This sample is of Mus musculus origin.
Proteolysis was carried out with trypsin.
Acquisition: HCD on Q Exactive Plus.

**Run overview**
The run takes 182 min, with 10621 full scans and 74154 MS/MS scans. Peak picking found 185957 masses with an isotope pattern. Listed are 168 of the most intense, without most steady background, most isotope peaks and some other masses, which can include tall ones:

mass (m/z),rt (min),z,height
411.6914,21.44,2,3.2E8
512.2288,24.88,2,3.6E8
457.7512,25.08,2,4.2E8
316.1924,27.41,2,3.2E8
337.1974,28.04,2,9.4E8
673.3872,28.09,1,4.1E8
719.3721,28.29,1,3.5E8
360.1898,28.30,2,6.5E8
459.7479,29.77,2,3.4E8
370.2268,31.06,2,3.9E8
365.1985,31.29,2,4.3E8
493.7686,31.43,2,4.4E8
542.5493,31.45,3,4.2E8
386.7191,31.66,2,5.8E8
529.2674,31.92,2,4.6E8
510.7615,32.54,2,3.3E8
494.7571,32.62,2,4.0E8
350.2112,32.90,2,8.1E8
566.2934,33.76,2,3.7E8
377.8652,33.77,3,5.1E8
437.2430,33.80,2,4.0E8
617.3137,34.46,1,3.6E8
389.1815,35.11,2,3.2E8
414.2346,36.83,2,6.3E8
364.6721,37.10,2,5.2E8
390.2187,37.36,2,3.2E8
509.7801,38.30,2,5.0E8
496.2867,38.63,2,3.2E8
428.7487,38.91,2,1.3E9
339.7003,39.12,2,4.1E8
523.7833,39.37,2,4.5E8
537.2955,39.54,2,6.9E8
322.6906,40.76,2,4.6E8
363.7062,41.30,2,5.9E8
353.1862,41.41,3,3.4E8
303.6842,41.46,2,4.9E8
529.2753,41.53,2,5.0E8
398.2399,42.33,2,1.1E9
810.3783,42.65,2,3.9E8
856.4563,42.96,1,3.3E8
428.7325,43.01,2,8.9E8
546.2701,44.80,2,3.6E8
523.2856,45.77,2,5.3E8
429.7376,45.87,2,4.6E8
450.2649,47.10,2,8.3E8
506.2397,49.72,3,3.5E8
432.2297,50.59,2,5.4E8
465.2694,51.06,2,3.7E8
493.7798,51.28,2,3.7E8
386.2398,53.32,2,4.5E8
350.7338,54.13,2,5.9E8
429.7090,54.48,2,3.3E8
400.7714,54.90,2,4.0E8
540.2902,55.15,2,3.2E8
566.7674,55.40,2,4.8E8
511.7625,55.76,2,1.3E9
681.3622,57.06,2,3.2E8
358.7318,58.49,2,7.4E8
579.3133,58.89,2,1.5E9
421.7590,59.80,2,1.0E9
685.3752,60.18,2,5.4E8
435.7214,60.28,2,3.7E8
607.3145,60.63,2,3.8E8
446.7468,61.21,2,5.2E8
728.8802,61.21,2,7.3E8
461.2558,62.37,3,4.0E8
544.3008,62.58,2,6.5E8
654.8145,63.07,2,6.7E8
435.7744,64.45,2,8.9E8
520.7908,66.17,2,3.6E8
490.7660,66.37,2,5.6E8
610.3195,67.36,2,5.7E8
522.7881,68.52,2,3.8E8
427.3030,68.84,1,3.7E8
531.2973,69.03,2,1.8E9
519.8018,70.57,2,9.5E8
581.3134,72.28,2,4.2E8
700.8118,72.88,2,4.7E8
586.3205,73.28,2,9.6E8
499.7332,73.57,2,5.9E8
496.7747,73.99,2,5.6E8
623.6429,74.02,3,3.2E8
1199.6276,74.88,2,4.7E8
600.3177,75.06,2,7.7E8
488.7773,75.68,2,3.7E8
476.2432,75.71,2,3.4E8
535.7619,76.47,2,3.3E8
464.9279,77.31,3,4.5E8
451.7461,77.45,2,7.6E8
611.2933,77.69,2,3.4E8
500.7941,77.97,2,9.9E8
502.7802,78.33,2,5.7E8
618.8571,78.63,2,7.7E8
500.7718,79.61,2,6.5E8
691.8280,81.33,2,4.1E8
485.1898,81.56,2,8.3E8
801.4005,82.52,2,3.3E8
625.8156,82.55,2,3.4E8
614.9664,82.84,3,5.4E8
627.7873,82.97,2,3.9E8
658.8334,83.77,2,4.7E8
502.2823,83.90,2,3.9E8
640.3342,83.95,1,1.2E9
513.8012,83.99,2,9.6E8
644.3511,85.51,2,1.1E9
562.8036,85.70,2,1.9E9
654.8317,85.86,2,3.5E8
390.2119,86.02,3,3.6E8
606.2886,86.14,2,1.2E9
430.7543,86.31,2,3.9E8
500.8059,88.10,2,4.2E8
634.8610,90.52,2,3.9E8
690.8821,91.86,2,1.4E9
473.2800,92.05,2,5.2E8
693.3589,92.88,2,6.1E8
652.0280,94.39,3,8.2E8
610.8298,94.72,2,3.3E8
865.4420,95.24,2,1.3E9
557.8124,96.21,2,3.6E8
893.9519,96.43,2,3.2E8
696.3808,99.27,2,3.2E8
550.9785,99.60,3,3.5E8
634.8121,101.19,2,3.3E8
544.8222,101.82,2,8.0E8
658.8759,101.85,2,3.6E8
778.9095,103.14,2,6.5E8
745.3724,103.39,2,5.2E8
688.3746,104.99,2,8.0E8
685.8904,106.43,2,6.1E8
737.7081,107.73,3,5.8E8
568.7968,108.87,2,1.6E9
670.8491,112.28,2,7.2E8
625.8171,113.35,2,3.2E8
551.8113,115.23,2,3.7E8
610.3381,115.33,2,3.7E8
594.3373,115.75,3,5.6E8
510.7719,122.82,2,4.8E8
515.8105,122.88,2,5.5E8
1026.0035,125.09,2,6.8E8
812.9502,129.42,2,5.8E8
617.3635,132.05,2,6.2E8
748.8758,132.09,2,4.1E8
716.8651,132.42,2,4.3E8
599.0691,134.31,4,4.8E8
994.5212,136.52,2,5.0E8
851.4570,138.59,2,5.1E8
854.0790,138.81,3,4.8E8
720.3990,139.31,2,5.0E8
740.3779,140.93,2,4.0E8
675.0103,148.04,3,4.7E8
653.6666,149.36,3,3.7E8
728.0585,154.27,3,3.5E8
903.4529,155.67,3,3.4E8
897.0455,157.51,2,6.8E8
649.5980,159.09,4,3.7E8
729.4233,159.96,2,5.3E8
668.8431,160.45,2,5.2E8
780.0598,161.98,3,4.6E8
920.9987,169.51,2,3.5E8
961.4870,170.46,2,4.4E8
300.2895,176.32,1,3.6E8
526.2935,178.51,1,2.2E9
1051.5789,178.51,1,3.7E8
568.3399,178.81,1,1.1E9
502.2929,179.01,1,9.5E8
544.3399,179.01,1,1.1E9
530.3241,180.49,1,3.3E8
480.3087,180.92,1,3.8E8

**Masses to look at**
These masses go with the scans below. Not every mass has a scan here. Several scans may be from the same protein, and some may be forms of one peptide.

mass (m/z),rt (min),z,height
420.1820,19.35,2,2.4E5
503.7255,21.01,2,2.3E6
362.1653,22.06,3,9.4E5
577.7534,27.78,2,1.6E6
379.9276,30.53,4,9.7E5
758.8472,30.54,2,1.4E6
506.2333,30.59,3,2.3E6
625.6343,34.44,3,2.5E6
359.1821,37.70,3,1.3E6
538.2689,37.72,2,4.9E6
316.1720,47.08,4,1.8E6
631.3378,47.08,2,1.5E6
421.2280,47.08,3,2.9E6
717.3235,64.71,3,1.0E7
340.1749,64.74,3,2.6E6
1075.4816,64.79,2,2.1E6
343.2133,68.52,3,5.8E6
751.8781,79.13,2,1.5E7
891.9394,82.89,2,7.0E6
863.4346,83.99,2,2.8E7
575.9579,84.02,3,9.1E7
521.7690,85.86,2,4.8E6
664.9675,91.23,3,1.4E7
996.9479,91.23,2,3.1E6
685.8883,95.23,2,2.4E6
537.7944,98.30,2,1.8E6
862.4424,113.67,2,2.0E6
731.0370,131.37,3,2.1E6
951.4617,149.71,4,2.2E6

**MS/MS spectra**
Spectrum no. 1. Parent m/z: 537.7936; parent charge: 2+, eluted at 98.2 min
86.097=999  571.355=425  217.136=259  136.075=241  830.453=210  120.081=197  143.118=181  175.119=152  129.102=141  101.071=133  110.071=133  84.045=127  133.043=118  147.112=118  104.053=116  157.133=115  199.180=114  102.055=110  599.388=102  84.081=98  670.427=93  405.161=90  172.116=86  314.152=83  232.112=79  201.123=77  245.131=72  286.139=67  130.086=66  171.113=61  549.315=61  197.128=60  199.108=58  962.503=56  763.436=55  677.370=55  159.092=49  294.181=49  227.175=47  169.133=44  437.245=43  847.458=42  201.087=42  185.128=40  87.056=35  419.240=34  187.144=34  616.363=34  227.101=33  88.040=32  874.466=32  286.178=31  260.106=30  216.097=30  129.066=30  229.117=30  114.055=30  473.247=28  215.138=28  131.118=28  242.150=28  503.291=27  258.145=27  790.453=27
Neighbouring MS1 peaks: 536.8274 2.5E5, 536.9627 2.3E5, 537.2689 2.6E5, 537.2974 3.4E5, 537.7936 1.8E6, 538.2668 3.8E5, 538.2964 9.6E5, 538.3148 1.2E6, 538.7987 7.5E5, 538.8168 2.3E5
Proposed peptide: MLC(+57.02)VPVISR
Confidence: 0.95
Annotation: imm. L/I at 86.097 | y5 at 571.355 | a2 at 217.136 | y7 at 830.453 | y1 at 175.119 | imm. C(cam) at 133.043 | imm. M at 104.053 | y6 at 670.427 | b3 at 405.161 | b2 at 245.131 | y5²⁺ at 286.178

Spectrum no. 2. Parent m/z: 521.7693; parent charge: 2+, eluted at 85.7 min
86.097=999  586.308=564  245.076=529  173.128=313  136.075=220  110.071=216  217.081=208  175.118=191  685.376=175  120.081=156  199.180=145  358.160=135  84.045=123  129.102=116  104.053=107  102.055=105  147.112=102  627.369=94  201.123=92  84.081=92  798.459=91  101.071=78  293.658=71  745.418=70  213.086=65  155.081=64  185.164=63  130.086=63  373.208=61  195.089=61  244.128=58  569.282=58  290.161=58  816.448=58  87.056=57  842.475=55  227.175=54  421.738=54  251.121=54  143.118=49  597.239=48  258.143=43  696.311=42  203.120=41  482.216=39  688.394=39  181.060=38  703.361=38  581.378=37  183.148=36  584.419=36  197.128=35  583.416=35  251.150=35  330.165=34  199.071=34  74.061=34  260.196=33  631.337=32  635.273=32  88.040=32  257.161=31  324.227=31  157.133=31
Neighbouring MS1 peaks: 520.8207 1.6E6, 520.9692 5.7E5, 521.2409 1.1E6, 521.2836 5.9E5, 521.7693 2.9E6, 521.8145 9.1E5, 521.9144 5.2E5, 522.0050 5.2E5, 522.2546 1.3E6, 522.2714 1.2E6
Proposed peptide: DEIVPWQR
Confidence: 0.99
Annotation: imm. L/I at 86.097 | y4 at 586.308 | b2 at 245.076 | a2 at 217.081 | y1 at 175.118 | y5 at 685.376 | b3 at 358.160 | imm. E-H2O at 84.045 | imm. E at 102.055 | y6 at 798.459 | imm. Q at 101.071 | y4²⁺ at 293.658 | y4-NH3 at 569.282 | int VP at 197.128 | a3 at 330.165 | a1 at 88.040

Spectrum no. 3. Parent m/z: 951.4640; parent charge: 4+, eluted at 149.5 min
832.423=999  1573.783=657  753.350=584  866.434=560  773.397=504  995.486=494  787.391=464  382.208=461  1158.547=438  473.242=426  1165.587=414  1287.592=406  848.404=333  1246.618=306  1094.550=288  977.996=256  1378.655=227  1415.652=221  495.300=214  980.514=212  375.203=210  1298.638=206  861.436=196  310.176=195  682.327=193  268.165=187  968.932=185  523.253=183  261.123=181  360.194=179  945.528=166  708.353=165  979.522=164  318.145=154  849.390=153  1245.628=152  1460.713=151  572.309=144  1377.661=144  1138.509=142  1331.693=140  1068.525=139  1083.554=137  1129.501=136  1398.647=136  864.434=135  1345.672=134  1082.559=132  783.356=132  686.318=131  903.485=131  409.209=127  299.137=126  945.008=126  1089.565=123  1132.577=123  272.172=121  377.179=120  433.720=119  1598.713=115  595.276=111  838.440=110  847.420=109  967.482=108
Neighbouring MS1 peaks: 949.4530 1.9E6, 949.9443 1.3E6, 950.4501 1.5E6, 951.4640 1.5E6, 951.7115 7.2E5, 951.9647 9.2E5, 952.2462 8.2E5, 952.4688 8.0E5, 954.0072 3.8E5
Proposed peptide: not identified

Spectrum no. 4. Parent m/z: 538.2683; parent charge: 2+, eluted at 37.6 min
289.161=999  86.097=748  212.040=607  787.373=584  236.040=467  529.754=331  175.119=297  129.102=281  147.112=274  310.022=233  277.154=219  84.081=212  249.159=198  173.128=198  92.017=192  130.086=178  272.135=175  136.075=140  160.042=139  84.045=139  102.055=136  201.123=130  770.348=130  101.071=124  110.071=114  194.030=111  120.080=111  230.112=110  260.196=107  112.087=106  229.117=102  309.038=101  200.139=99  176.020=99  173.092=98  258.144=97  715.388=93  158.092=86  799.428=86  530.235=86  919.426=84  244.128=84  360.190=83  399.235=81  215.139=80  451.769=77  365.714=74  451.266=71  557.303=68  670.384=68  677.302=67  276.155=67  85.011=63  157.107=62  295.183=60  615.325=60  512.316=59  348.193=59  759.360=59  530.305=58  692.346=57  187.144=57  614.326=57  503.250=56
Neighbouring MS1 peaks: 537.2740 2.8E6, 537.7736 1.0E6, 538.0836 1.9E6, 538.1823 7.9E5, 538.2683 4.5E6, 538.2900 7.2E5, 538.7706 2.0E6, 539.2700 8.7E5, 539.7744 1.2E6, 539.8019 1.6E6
Proposed peptide: RLELC(+57.02)DNR
Confidence: 0.98
Annotation: y2 at 289.161 | imm. L/I at 86.097 | b6 at 787.373 | parent-NH3²⁺ at 529.754 | y1 at 175.119 | y2-NH3 at 272.135 | imm. E-H2O at 84.045 | imm. E at 102.055 | b6-NH3 at 770.348 | imm. R-NH3 at 112.087 | y1-NH3 at 158.092 | y7 at 919.426 | b3 at 399.235 | y5 at 677.302 | y1-H2O at 157.107 | b4 at 512.316

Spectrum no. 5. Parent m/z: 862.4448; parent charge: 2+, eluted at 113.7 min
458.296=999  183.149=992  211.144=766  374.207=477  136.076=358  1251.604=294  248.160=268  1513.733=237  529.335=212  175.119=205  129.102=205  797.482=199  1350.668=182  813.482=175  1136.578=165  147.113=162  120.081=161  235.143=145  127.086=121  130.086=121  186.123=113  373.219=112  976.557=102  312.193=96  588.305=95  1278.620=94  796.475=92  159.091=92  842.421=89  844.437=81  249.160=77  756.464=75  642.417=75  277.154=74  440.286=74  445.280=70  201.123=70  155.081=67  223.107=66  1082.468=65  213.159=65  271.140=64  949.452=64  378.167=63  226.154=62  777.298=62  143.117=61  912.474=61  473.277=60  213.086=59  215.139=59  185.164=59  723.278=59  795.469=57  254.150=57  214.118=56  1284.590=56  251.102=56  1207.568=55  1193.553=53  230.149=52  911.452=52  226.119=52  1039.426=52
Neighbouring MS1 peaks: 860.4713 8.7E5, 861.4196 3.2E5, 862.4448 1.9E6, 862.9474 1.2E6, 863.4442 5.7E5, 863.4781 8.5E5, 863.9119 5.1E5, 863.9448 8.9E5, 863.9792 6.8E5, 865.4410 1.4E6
Proposed peptide: PIYVDC(+57.02)YGNLAPLTK
Confidence: 0.99
Annotation: y4 at 458.296 | a2 at 183.149 | b2 at 211.144 | b3 at 374.207 | imm. Y at 136.076 | y11 at 1251.604 | y2 at 248.160 | y13 at 1513.733 | y5 at 529.335 | y1-H2O at 129.102 | y12 at 1350.668 | y8 at 813.482 | y10 at 1136.578 | y1 at 147.113 | y1-NH3 at 130.086 | y9 at 976.557 | int PLT at 312.193 | b5 at 588.305 | int IY-CO at 249.160 | y7 at 756.464 | y6 at 642.417 | int IY at 277.154 | y4-H2O at 440.286 | a4 at 445.280 | b9 at 1082.468 | int YVD at 378.167 | b4 at 473.277 | int LT at 215.139 | y8-H2O at 795.469 | y2-H2O at 230.149

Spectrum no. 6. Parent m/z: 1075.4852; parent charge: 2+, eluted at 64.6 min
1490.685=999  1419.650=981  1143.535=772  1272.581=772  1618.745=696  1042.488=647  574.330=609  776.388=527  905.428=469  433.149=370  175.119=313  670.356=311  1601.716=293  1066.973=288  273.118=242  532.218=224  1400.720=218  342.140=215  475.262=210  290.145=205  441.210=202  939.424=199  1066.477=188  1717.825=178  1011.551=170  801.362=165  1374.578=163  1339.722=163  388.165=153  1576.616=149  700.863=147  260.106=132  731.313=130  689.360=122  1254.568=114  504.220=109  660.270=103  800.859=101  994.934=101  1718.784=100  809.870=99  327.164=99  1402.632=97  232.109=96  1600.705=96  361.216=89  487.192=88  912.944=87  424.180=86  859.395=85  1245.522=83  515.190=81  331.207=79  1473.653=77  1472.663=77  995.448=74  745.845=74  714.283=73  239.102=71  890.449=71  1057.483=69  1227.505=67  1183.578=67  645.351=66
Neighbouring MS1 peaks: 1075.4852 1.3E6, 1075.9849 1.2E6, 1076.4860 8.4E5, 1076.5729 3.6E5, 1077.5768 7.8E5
Proposed peptide: SGQC(+57.02)VQAFETHESDVNSVR
Confidence: 0.99
Annotation: y13 at 1490.685 | y12 at 1419.650 | y10 at 1143.535 | y11 at 1272.581 | y14 at 1618.745 | y9 at 1042.488 | y5 at 574.330 | y7 at 776.388 | y8 at 905.428 | b4 at 433.149 | y1 at 175.119 | y14-NH3 at 1601.716 | parent-NH3²⁺ at 1066.973 | b3 at 273.118 | b5 at 532.218 | y4 at 475.262 | y16²⁺ at 939.424 | parent-H2O²⁺ at 1066.477 | y15 at 1717.825 | y14-NH3²⁺ at 801.362 | b12 at 1374.578 | int QC(+57.02)V at 388.165 | b14 at 1576.616 | int C(+57.02)V at 260.106 | b7 at 731.313 | y6 at 689.360 | y11-H2O at 1254.568 | a5 at 504.220 | b6 at 660.270 | y17-NH3²⁺ at 994.934 | y14²⁺ at 809.870 | y12-NH3 at 1402.632 | int C(+57.02)V-CO at 232.109 | y3 at 361.216 | b11 at 1245.522 | b5-NH3 at 515.190 | y13-NH3 at 1473.653 | y13-H2O at 1472.663 | y13²⁺ at 745.845 | b7-NH3 at 714.283 | b11-H2O at 1227.505

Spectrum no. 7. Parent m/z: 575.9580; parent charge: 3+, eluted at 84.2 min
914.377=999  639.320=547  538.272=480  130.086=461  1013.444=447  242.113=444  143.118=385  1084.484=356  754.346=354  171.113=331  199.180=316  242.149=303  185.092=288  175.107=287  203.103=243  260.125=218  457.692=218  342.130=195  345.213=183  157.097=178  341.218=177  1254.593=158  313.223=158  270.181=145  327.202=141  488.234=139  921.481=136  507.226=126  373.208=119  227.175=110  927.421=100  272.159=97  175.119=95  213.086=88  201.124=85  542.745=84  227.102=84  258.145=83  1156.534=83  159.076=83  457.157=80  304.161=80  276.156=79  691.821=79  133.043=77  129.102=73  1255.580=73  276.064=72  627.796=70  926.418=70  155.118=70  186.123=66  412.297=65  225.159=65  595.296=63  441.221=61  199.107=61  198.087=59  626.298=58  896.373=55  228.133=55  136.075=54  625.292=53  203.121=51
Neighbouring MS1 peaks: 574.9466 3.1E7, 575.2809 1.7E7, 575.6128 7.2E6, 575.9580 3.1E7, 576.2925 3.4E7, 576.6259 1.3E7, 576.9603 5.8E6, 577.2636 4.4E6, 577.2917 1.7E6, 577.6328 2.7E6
Proposed peptide: TTGLVGLAVC(+57.02)DTPHER
Confidence: 0.99
Annotation: y7 at 914.377 | y5 at 639.320 | y4 at 538.272 | y8 at 1013.444 | b3-H2O at 242.113 | int GL-CO at 143.118 | y9 at 1084.484 | y6 at 754.346 | int GL at 171.113 | int GLA at 242.149 | b2-H2O at 185.092 | a2 at 175.107 | b2 at 203.103 | b3 at 260.125 | y7²⁺ at 457.692 | a4 at 345.213 | int VG at 157.097 | int VGLA at 341.218 | y11 at 1254.593 | int GLV at 270.181 | int GLVG at 327.202 | y8²⁺ at 507.226 | b4 at 373.208 | int TGL at 272.159 | y1 at 175.119 | y9²⁺ at 542.745 | int TG at 159.076 | y2 at 304.161 | imm. C(cam) at 133.043 | int VG-CO at 129.102 | int C(+57.02)D at 276.064 | y11²⁺ at 627.796 | y3 at 441.221 | int TP at 199.107 | y7-H2O at 896.373

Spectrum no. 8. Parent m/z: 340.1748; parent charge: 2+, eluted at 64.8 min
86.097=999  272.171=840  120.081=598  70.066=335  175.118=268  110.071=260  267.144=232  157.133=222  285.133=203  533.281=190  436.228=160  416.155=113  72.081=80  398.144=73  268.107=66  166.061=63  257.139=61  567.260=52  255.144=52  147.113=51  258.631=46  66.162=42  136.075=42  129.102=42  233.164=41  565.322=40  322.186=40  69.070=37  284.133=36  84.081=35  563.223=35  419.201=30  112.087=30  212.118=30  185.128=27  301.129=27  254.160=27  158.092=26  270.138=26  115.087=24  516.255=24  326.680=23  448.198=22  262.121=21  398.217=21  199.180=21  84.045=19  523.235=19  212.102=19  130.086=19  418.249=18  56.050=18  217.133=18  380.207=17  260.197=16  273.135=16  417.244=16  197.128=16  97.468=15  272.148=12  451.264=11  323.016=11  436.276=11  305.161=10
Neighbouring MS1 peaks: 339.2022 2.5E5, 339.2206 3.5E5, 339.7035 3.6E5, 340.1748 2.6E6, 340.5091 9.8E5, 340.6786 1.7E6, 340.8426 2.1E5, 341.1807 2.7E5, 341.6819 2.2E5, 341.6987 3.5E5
Proposed peptide: unknown

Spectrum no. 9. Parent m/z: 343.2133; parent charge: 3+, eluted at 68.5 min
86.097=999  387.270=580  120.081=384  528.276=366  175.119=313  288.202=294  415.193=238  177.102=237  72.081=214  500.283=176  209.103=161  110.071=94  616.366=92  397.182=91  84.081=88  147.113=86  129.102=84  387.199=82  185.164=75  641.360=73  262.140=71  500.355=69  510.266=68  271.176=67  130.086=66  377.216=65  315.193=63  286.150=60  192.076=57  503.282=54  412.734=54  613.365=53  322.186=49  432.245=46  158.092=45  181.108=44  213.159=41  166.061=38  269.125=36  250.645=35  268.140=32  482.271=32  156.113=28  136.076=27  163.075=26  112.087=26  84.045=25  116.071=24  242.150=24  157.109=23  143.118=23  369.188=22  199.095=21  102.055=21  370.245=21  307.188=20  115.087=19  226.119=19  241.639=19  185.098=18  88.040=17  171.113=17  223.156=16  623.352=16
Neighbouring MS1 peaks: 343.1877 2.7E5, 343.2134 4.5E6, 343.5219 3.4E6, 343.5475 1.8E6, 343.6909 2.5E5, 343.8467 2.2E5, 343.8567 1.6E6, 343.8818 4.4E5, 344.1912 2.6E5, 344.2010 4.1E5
Proposed peptide: ERELIVLR
Confidence: 0.99
Annotation: imm. L/I at 86.097 | y3 at 387.270 | b4 at 528.276 | y1 at 175.119 | y2 at 288.202 | b3 at 415.193 | imm. V at 72.081 | a4 at 500.283 | b3-H2O at 397.182 | a3 at 387.199 | int IV-CO at 185.164 | b5 at 641.360 | y4 at 500.355 | b4-H2O at 510.266 | y2-NH3 at 271.176 | b2 at 286.150 | a5 at 613.365 | y1-NH3 at 158.092 | int IV at 213.159 | b2-NH3 at 269.125 | b2-H2O at 268.140 | imm. R-NH3 at 112.087 | imm. E-H2O at 84.045 | y1-H2O at 157.109 | b3-H2O²⁺ at 199.095 | a1 at 102.055 | y3-NH3 at 370.245 | b5-H2O at 623.352

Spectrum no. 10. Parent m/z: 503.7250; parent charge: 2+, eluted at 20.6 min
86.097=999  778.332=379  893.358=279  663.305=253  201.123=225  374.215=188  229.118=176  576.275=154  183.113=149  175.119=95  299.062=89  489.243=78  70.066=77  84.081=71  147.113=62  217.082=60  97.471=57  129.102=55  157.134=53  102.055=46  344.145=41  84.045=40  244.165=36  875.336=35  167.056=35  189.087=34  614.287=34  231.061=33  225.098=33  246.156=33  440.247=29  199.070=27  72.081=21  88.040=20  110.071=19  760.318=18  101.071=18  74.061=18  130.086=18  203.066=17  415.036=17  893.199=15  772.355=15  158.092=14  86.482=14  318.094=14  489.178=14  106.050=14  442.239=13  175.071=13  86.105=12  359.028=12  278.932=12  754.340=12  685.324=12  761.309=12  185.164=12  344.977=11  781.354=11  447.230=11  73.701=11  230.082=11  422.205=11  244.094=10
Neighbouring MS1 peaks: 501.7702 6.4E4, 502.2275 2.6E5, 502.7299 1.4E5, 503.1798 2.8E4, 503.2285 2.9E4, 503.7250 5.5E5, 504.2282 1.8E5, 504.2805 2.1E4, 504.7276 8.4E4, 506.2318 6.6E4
Proposed peptide: LDDSSDQAR
Confidence: 0.99
Annotation: imm. L/I at 86.097 | y7 at 778.332 | y8 at 893.358 | y6 at 663.305 | a2 at 201.123 | y3 at 374.215 | b2 at 229.118 | y5 at 576.275 | y1 at 175.119 | y4 at 489.243 | b3 at 344.145 | imm. Q-NH3 at 84.045 | int DD at 231.061 | y2 at 246.156 | imm. D at 88.040 | y7-H2O at 760.318 | imm. Q at 101.071 | int DS at 203.066 | y1-NH3 at 158.092 | int DDS at 318.094 | int SS at 175.071 | int DQ at 244.094

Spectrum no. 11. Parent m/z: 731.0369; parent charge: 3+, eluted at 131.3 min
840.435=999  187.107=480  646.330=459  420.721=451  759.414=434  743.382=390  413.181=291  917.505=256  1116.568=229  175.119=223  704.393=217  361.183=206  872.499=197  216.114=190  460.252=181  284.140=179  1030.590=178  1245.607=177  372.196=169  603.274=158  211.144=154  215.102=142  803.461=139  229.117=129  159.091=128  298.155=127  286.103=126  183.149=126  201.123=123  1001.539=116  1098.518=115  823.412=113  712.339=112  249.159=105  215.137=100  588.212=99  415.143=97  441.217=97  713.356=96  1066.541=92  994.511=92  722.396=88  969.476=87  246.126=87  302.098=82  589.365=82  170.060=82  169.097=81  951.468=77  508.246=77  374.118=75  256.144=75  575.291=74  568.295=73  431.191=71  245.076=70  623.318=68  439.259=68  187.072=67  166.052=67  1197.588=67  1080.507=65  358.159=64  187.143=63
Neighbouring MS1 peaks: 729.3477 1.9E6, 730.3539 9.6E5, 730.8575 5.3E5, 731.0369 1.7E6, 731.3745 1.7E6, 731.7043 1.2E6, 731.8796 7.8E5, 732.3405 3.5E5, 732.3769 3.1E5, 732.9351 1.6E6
Proposed peptide: (+57.02)-WKPWEPLVEEPPANQWK
Confidence: 0.40
Lower-ranked matches: WKPWE(+57.02)PLVEEPPANQWK [0.15]; WK(+57.02)PWEPLVEEPPANQWK [0.15]; something unlisted [0.30]
Positional isomers that this scan does not fully resolve.
Annotation for the leading candidate: y7 at 840.435 | y5 at 646.330 | y7²⁺ at 420.721 | y6 at 743.382 | int PWE at 413.181 | a1 at 216.114 | imm. W at 159.091 | y9 at 1098.518 | y7-NH3 at 823.412 | b6²⁺ at 441.217 | b7 at 994.511 | y8 at 969.476 | y8-H2O at 951.468 | y4 at 575.291 | int PLVEE at 568.295 | int PWEPL at 623.318 | y10 at 1197.588 | y9-H2O at 1080.507 | int VEE at 358.159

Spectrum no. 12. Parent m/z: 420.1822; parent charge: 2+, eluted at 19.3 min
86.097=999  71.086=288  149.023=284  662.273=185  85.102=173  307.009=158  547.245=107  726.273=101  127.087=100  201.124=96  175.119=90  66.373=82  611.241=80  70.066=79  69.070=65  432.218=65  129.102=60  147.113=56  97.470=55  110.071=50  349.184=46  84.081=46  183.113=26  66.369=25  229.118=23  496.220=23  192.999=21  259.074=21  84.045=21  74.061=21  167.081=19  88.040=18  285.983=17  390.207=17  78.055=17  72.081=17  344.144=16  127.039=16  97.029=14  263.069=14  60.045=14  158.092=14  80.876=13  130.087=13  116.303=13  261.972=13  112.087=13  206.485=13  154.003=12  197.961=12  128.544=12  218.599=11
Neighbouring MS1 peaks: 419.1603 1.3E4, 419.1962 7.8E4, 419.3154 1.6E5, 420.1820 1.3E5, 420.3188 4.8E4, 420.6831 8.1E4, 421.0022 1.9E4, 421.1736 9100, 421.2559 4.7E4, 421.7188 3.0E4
Proposed peptide: IDDM(+15.99)SSR
Confidence: 0.99
Annotation: imm. L/I at 86.097 | y6-CH4SO at 662.273 | y5-CH4SO at 547.245 | y6 at 726.273 | a2 at 201.124 | y1 at 175.119 | y5 at 611.241 | y4-CH4SO at 432.218 | y3 at 349.184 | b2 at 229.118 | y4 at 496.220 | imm. D at 88.040 | b3 at 344.144 | imm. S at 60.045 | y1-NH3 at 158.092 | imm. R-NH3 at 112.087

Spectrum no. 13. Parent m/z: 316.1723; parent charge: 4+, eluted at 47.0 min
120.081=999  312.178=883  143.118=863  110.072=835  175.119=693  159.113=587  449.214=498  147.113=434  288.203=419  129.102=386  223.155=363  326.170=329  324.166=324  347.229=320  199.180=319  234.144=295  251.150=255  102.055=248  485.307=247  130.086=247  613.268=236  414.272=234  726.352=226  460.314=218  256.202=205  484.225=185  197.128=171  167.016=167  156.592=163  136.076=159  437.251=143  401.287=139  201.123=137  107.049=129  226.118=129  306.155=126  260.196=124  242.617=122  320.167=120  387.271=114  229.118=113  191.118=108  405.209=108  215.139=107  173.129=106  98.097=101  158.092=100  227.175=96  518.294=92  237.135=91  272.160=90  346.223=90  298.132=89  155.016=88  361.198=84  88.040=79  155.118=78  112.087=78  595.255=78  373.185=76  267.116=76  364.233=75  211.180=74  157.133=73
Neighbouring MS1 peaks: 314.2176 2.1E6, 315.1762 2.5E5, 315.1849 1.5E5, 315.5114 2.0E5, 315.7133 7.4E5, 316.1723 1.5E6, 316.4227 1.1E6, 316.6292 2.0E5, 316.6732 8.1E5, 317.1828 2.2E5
Proposed peptide: VSVHIIEGDHR
Confidence: 0.99
Annotation: y2 at 312.178 | imm. H at 110.072 | y1 at 175.119 | a2 at 159.113 | y8³⁺ at 326.170 | int SVH at 324.166 | imm. E at 102.055 | y5 at 613.268 | y6 at 726.352 | y4 at 484.225 | y2²⁺ at 156.592 | int SVHI at 437.251 | int SVH-H2O at 306.155 | y4²⁺ at 242.617 | y1-NH3 at 158.092 | y5-H2O²⁺ at 298.132 | imm. D at 88.040 | imm. R-NH3 at 112.087 | y5-H2O at 595.255 | int HII at 364.233

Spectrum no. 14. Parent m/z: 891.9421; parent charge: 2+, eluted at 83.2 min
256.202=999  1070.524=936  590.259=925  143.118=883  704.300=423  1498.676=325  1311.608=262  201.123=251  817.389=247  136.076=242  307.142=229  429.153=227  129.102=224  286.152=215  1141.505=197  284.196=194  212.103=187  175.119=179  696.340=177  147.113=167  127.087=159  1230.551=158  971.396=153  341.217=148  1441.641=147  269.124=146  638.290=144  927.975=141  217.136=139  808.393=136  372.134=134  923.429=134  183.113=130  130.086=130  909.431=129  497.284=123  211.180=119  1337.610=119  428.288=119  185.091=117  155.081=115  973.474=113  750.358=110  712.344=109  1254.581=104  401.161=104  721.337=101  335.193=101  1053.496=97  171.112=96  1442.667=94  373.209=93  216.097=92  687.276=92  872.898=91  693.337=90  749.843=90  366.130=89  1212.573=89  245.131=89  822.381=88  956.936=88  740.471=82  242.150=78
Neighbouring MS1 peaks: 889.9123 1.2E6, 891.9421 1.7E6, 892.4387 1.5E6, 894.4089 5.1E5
Proposed peptide: TTGLVGLAVC(+57.02)DTPH(+57.02)ER
Confidence: 0.35
Lower-ranked matches: something unlisted [0.65]
Annotation: y11 at 1311.608 | y2-H2O at 286.152 | y9 at 1141.505 | y1 at 175.119 | y5 at 696.340 | y7 at 971.396 | b2-H2O at 185.091 | y10 at 1254.581 | b4 at 373.209

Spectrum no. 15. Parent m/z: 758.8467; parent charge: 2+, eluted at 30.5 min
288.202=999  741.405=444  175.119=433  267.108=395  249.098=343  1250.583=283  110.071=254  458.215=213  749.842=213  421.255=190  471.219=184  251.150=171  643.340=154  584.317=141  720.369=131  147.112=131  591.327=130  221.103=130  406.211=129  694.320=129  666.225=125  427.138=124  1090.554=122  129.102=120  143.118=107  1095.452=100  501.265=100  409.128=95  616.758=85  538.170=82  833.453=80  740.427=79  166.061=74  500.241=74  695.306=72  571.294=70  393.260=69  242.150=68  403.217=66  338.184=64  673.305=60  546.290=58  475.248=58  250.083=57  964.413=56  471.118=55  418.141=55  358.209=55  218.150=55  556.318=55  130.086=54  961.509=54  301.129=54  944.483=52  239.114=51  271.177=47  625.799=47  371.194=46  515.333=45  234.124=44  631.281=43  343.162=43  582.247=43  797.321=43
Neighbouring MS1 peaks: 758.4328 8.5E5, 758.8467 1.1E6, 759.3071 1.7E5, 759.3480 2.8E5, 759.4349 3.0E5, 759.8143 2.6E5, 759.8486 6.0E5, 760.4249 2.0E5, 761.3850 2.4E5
Proposed peptide: EHC(+57.02)EQLEK(+57.02)C(+57.02)VK
Confidence: 0.90
Annotation: b2 at 267.108 | b2-H2O at 249.098 | y9 at 1250.583 | imm. H at 110.071 | parent-H2O²⁺ at 749.842 | y5 at 720.369 | y1 at 147.112 | y4 at 591.327 | y3 at 406.211 | y10²⁺ at 694.320 | b5-H2O at 666.225 | b3 at 427.138 | y8 at 1090.554 | y1-H2O at 129.102 | b3-H2O at 409.128 | b4-H2O at 538.170 | y6 at 833.453 | int C(+57.02)EQ at 418.141 | y1-NH3 at 130.086 | y7 at 961.509 | y7-NH3 at 944.483 | a2 at 239.114 | y9²⁺ at 625.799 | int EQL at 371.194 | b6 at 797.321

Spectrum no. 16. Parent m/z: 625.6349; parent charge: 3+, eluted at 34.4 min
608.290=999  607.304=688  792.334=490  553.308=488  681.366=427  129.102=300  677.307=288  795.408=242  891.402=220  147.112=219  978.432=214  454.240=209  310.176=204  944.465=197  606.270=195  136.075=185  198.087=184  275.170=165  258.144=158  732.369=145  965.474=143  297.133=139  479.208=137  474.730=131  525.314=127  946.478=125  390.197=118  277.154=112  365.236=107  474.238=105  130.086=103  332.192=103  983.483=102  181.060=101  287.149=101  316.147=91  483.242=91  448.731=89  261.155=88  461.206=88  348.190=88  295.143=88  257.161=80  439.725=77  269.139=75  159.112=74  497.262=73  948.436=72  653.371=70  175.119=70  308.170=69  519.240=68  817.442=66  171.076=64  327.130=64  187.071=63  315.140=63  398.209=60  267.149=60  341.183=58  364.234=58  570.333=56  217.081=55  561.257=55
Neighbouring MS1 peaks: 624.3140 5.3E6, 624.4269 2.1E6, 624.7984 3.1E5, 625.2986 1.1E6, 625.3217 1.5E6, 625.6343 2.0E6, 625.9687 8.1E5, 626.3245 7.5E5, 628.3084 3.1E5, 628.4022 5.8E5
Proposed peptide: RPEAVQNTSVDASEDQK as its M+1 isotope
Confidence: 0.99
Annotation: y7 at 792.334 | b5 at 553.308 | b6 at 681.366 | y1-H2O at 129.102 | y6 at 677.307 | b7 at 795.408 | y8 at 891.402 | y1 at 147.112 | y9 at 978.432 | b4 at 454.240 | y5 at 606.270 | y2 at 275.170 | y2-NH3 at 258.144 | b9-H2O at 965.474 | a5 at 525.314 | y3 at 390.197 | b5²⁺ at 277.154 | y1-NH3 at 130.086 | b9 at 983.483 | b9-H2O²⁺ at 483.242 | b8²⁺ at 448.731 | y2-H2O at 257.161 | b8-H2O²⁺ at 439.725 | a6 at 653.371 | y4 at 519.240 | int DA at 187.071 | b7²⁺ at 398.209 | b6²⁺ at 341.183 | int SE at 217.081

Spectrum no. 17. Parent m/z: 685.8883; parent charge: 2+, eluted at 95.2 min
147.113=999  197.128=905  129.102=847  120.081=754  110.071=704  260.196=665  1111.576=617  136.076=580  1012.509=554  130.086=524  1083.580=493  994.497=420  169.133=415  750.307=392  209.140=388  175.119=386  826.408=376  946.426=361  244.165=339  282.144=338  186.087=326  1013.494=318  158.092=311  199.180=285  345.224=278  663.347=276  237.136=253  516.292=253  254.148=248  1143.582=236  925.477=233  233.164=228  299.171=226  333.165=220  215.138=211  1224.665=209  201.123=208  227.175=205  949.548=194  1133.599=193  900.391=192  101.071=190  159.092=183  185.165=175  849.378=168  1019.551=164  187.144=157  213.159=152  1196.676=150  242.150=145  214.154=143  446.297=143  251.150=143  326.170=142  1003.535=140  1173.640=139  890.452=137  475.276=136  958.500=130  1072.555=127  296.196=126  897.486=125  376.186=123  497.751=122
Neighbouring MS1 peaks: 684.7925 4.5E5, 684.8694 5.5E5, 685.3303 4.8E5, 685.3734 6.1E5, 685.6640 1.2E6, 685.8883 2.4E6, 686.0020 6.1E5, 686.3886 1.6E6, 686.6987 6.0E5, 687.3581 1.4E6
Proposed peptide: TRYEIYVSVLK
Confidence: 0.99
Annotation: y1 at 147.113 | y1-H2O at 129.102 | y2 at 260.196 | b9 at 1111.576 | imm. Y at 136.076 | b8 at 1012.509 | y1-NH3 at 130.086 | a9 at 1083.580 | b8-H2O at 994.497 | b6 at 826.408 | b5 at 663.347 | b7 at 925.477 | b10 at 1224.665 | y4 at 446.297 | a7 at 897.486 | b8-H2O²⁺ at 497.751

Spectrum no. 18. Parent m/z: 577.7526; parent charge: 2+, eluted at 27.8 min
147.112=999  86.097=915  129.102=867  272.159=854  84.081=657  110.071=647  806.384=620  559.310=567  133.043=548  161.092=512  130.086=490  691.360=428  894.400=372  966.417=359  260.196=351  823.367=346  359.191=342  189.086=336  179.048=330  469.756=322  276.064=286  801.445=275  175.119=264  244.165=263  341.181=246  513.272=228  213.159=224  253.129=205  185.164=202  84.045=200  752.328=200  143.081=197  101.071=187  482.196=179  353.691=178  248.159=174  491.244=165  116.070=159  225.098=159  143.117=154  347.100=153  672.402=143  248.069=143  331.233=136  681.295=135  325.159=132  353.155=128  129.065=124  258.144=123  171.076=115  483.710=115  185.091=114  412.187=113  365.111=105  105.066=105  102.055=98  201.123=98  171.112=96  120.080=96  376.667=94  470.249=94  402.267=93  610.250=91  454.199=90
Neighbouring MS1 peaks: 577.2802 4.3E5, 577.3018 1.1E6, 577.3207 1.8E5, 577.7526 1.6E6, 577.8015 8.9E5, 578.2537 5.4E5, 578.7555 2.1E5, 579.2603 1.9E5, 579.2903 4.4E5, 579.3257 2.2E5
Proposed peptide: TSC(+57.02)DLSDQTK
Confidence: 0.99
Annotation: y1 at 147.112 | imm. L/I at 86.097 | y1-H2O at 129.102 | imm. K-NH3 at 84.081 | y7 at 806.384 | imm. C(cam) at 133.043 | a2 at 161.092 | y1-NH3 at 130.086 | y6 at 691.360 | y8 at 966.417 | y3-NH3 at 359.191 | b2 at 189.086 | imm. Q-NH3 at 84.045 | imm. Q at 101.071 | y2 at 248.159 | y4 at 491.244 | b2-H2O at 171.076 | y8²⁺ at 483.710

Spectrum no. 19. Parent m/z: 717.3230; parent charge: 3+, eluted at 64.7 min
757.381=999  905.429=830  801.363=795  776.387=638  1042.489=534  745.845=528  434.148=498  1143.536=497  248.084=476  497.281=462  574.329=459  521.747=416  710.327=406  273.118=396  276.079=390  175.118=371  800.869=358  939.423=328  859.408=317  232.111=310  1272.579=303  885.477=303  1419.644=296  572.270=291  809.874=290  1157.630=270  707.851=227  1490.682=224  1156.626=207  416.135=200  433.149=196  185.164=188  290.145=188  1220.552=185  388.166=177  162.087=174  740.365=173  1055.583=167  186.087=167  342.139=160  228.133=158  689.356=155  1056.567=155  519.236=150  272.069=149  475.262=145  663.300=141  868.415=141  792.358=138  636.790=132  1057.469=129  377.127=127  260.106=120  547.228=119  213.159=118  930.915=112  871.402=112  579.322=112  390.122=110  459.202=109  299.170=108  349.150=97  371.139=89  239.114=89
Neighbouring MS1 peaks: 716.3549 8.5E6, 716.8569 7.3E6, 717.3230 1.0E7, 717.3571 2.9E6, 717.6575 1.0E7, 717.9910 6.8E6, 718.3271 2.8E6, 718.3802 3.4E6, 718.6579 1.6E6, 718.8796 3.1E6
The same neutral mass as scan 6, in a different charge state and at about the same time. The peaks in common include that scan's y9, y10, y11, y12, y13, y13²⁺, y14²⁺ and y16²⁺.
Proposed peptide: SGQC(+57.02)VQAFETHESDVNSVR
Confidence: 0.99
Annotation: y8 at 905.429 | y14-NH3²⁺ at 801.363 | y7 at 776.387 | y9 at 1042.489 | y13²⁺ at 745.845 | y10 at 1143.536 | y5 at 574.329 | y9²⁺ at 521.747 | y12²⁺ at 710.327 | b3 at 273.118 | y1 at 175.118 | y14-H2O²⁺ at 800.869 | y16²⁺ at 939.423 | y15²⁺ at 859.408 | int C(+57.02)V-CO at 232.111 | y11 at 1272.579 | y12 at 1419.644 | y10²⁺ at 572.270 | y14²⁺ at 809.874 | y13 at 1490.682 | b4 at 433.149 | int QC(+57.02)V at 388.166 | int GQ at 186.087 | int VQ at 228.133 | y6 at 689.356 | y4 at 475.262 | y11²⁺ at 636.790 | int C(+57.02)V at 260.106 | y16-NH3²⁺ at 930.915 | int C(+57.02)VQA at 459.202 | int VQA at 299.170 | int TH at 239.114

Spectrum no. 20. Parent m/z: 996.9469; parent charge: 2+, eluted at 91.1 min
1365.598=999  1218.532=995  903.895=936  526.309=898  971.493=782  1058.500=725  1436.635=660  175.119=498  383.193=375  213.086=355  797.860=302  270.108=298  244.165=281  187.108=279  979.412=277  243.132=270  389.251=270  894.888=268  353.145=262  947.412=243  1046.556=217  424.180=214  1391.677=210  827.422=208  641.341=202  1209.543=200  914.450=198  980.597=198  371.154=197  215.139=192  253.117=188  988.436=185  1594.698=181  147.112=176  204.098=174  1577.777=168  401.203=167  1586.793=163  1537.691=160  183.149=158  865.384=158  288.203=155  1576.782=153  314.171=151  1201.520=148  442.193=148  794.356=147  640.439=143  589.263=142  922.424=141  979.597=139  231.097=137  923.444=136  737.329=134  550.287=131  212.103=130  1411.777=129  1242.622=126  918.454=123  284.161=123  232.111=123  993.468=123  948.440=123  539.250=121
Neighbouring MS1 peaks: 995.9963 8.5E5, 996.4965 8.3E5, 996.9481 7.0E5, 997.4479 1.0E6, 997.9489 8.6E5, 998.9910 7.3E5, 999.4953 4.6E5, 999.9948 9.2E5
Proposed peptide: VSPDGTAFC(+57.02)SGSWDHTLR
Confidence: 0.99
Annotation: y11 at 1365.598 | y10 at 1218.532 | y16²⁺ at 903.895 | y4 at 526.309 | y9 at 1058.500 | y12 at 1436.635 | y1 at 175.119 | int PD at 213.086 | y14²⁺ at 797.860 | int PDG at 270.108 | b2 at 187.108 | y3 at 389.251 | y16-H2O²⁺ at 894.888 | y17²⁺ at 947.412 | y6 at 827.422 | y5 at 641.341 | y7 at 914.450 | int PDGT at 371.154 | int TL at 215.139 | parent-NH3²⁺ at 988.436 | y14 at 1594.698 | y13 at 1537.691 | y2 at 288.203 | int PDGTA at 442.193 | int PDGTAF at 589.263 | b3 at 284.161 | b6-H2O at 539.250

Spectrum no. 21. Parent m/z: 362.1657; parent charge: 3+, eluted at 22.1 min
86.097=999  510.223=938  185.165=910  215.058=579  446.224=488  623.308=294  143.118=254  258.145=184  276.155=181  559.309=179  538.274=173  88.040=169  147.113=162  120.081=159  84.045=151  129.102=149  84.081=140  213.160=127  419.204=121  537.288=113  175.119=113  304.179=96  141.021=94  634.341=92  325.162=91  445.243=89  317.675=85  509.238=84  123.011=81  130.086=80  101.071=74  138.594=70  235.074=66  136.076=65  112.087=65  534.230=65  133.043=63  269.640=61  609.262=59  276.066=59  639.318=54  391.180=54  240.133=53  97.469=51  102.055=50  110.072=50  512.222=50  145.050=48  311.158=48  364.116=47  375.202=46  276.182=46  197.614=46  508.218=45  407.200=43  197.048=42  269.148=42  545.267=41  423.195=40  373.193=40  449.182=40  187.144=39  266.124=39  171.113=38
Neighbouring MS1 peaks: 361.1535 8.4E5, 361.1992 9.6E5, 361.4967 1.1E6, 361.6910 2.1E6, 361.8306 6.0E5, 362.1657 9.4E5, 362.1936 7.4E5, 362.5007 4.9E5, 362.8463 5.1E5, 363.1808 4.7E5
Proposed peptide: AVC(+57.02)DTPHER
Confidence: 0.40
Lower-ranked matches: something unlisted [0.60]
Annotation: a2 at 143.118 | y4 at 538.274 | imm. D at 88.040 | imm. E-H2O at 84.045 | y1 at 175.119 | imm. R-NH3 at 112.087 | imm. C(cam) at 133.043 | y4²⁺ at 269.640 | y5 at 639.318 | imm. E at 102.055 | imm. H at 110.072 | y5-H2O²⁺ at 311.158 | y7-NH3²⁺ at 449.182 | b2 at 171.113

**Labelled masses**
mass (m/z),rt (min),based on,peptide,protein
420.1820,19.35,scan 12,IDDM(+15.99)SSR,Hsbp1
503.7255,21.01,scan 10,LDDSSDQAR,Ank3
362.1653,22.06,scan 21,AVC(+57.02)DTPHER (only a guess),"Ndufa5, if the peptide is right"
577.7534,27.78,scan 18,TSC(+57.02)DLSDQTK,Pde2a
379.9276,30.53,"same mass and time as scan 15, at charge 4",EHC(+57.02)EQLEK(+57.02)C(+57.02)VK,Uqcrh
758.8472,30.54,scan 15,EHC(+57.02)EQLEK(+57.02)C(+57.02)VK,Uqcrh
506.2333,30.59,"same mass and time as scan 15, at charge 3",EHC(+57.02)EQLEK(+57.02)C(+57.02)VK,Uqcrh
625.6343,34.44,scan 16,RPEAVQNTSVDASEDQK as its M+1 isotope,Pde2a
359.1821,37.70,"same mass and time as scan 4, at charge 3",RLELC(+57.02)DNR,Uqcrh
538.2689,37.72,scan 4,RLELC(+57.02)DNR,Uqcrh
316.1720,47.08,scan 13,VSVHIIEGDHR,Fasn
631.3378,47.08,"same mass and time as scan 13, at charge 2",VSVHIIEGDHR,Fasn
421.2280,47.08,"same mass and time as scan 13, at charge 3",VSVHIIEGDHR,Fasn
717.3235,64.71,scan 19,SGQC(+57.02)VQAFETHESDVNSVR,Gnb5
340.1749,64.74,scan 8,not assigned,-
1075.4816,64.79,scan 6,SGQC(+57.02)VQAFETHESDVNSVR,Gnb5
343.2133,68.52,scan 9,ERELIVLR,Ank3
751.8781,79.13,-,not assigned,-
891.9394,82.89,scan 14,TTGLVGLAVC(+57.02)DTPH(+57.02)ER (only a guess),"Ndufa5, if the peptide is right"
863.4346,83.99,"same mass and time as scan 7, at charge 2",TTGLVGLAVC(+57.02)DTPHER,Ndufa5
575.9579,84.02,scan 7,TTGLVGLAVC(+57.02)DTPHER,Ndufa5
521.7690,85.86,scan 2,DEIVPWQR,Abhd10
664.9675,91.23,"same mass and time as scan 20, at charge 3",VSPDGTAFC(+57.02)SGSWDHTLR,Gnb5
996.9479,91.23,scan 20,VSPDGTAFC(+57.02)SGSWDHTLR,Gnb5
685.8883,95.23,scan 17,TRYEIYVSVLK,Psd3
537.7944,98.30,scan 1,MLC(+57.02)VPVISR,Pde2a
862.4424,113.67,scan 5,PIYVDC(+57.02)YGNLAPLTK,Ank3
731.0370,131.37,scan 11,(+57.02)-WKPWEPLVEEPPANQWK (only a guess),"Ndufa5, if the peptide is right"
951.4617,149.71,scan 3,not assigned,-

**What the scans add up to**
- Scans 1, 16 and 18: 3 peptides of cGMP-dependent 3',5'-cyclic phosphodiesterase (Pde2a, Q922S4). These scans cover residues 196-212, 325-333 and 804-813 of its 939 residues.
- Scans 4 and 15: 2 peptides of Cytochrome b-c1 complex subunit 6, mitochondrial (Uqcrh, P99028). These scans cover residues 33-43 and 47-54 of its 89 residues.
- Scans 5, 9 and 10: 3 peptides of Ankyrin-3 (Ank3, G5E8K5). These scans cover residues 1075-1082, 1365-1379 and 1810-1818 of its 1961 residues.
- Scans 6, 19 and 20: 2 peptides of Guanine nucleotide-binding protein subunit beta-5 (Gnb5, P62881). These scans cover residues 270-288 and 375-392 of its 395 residues.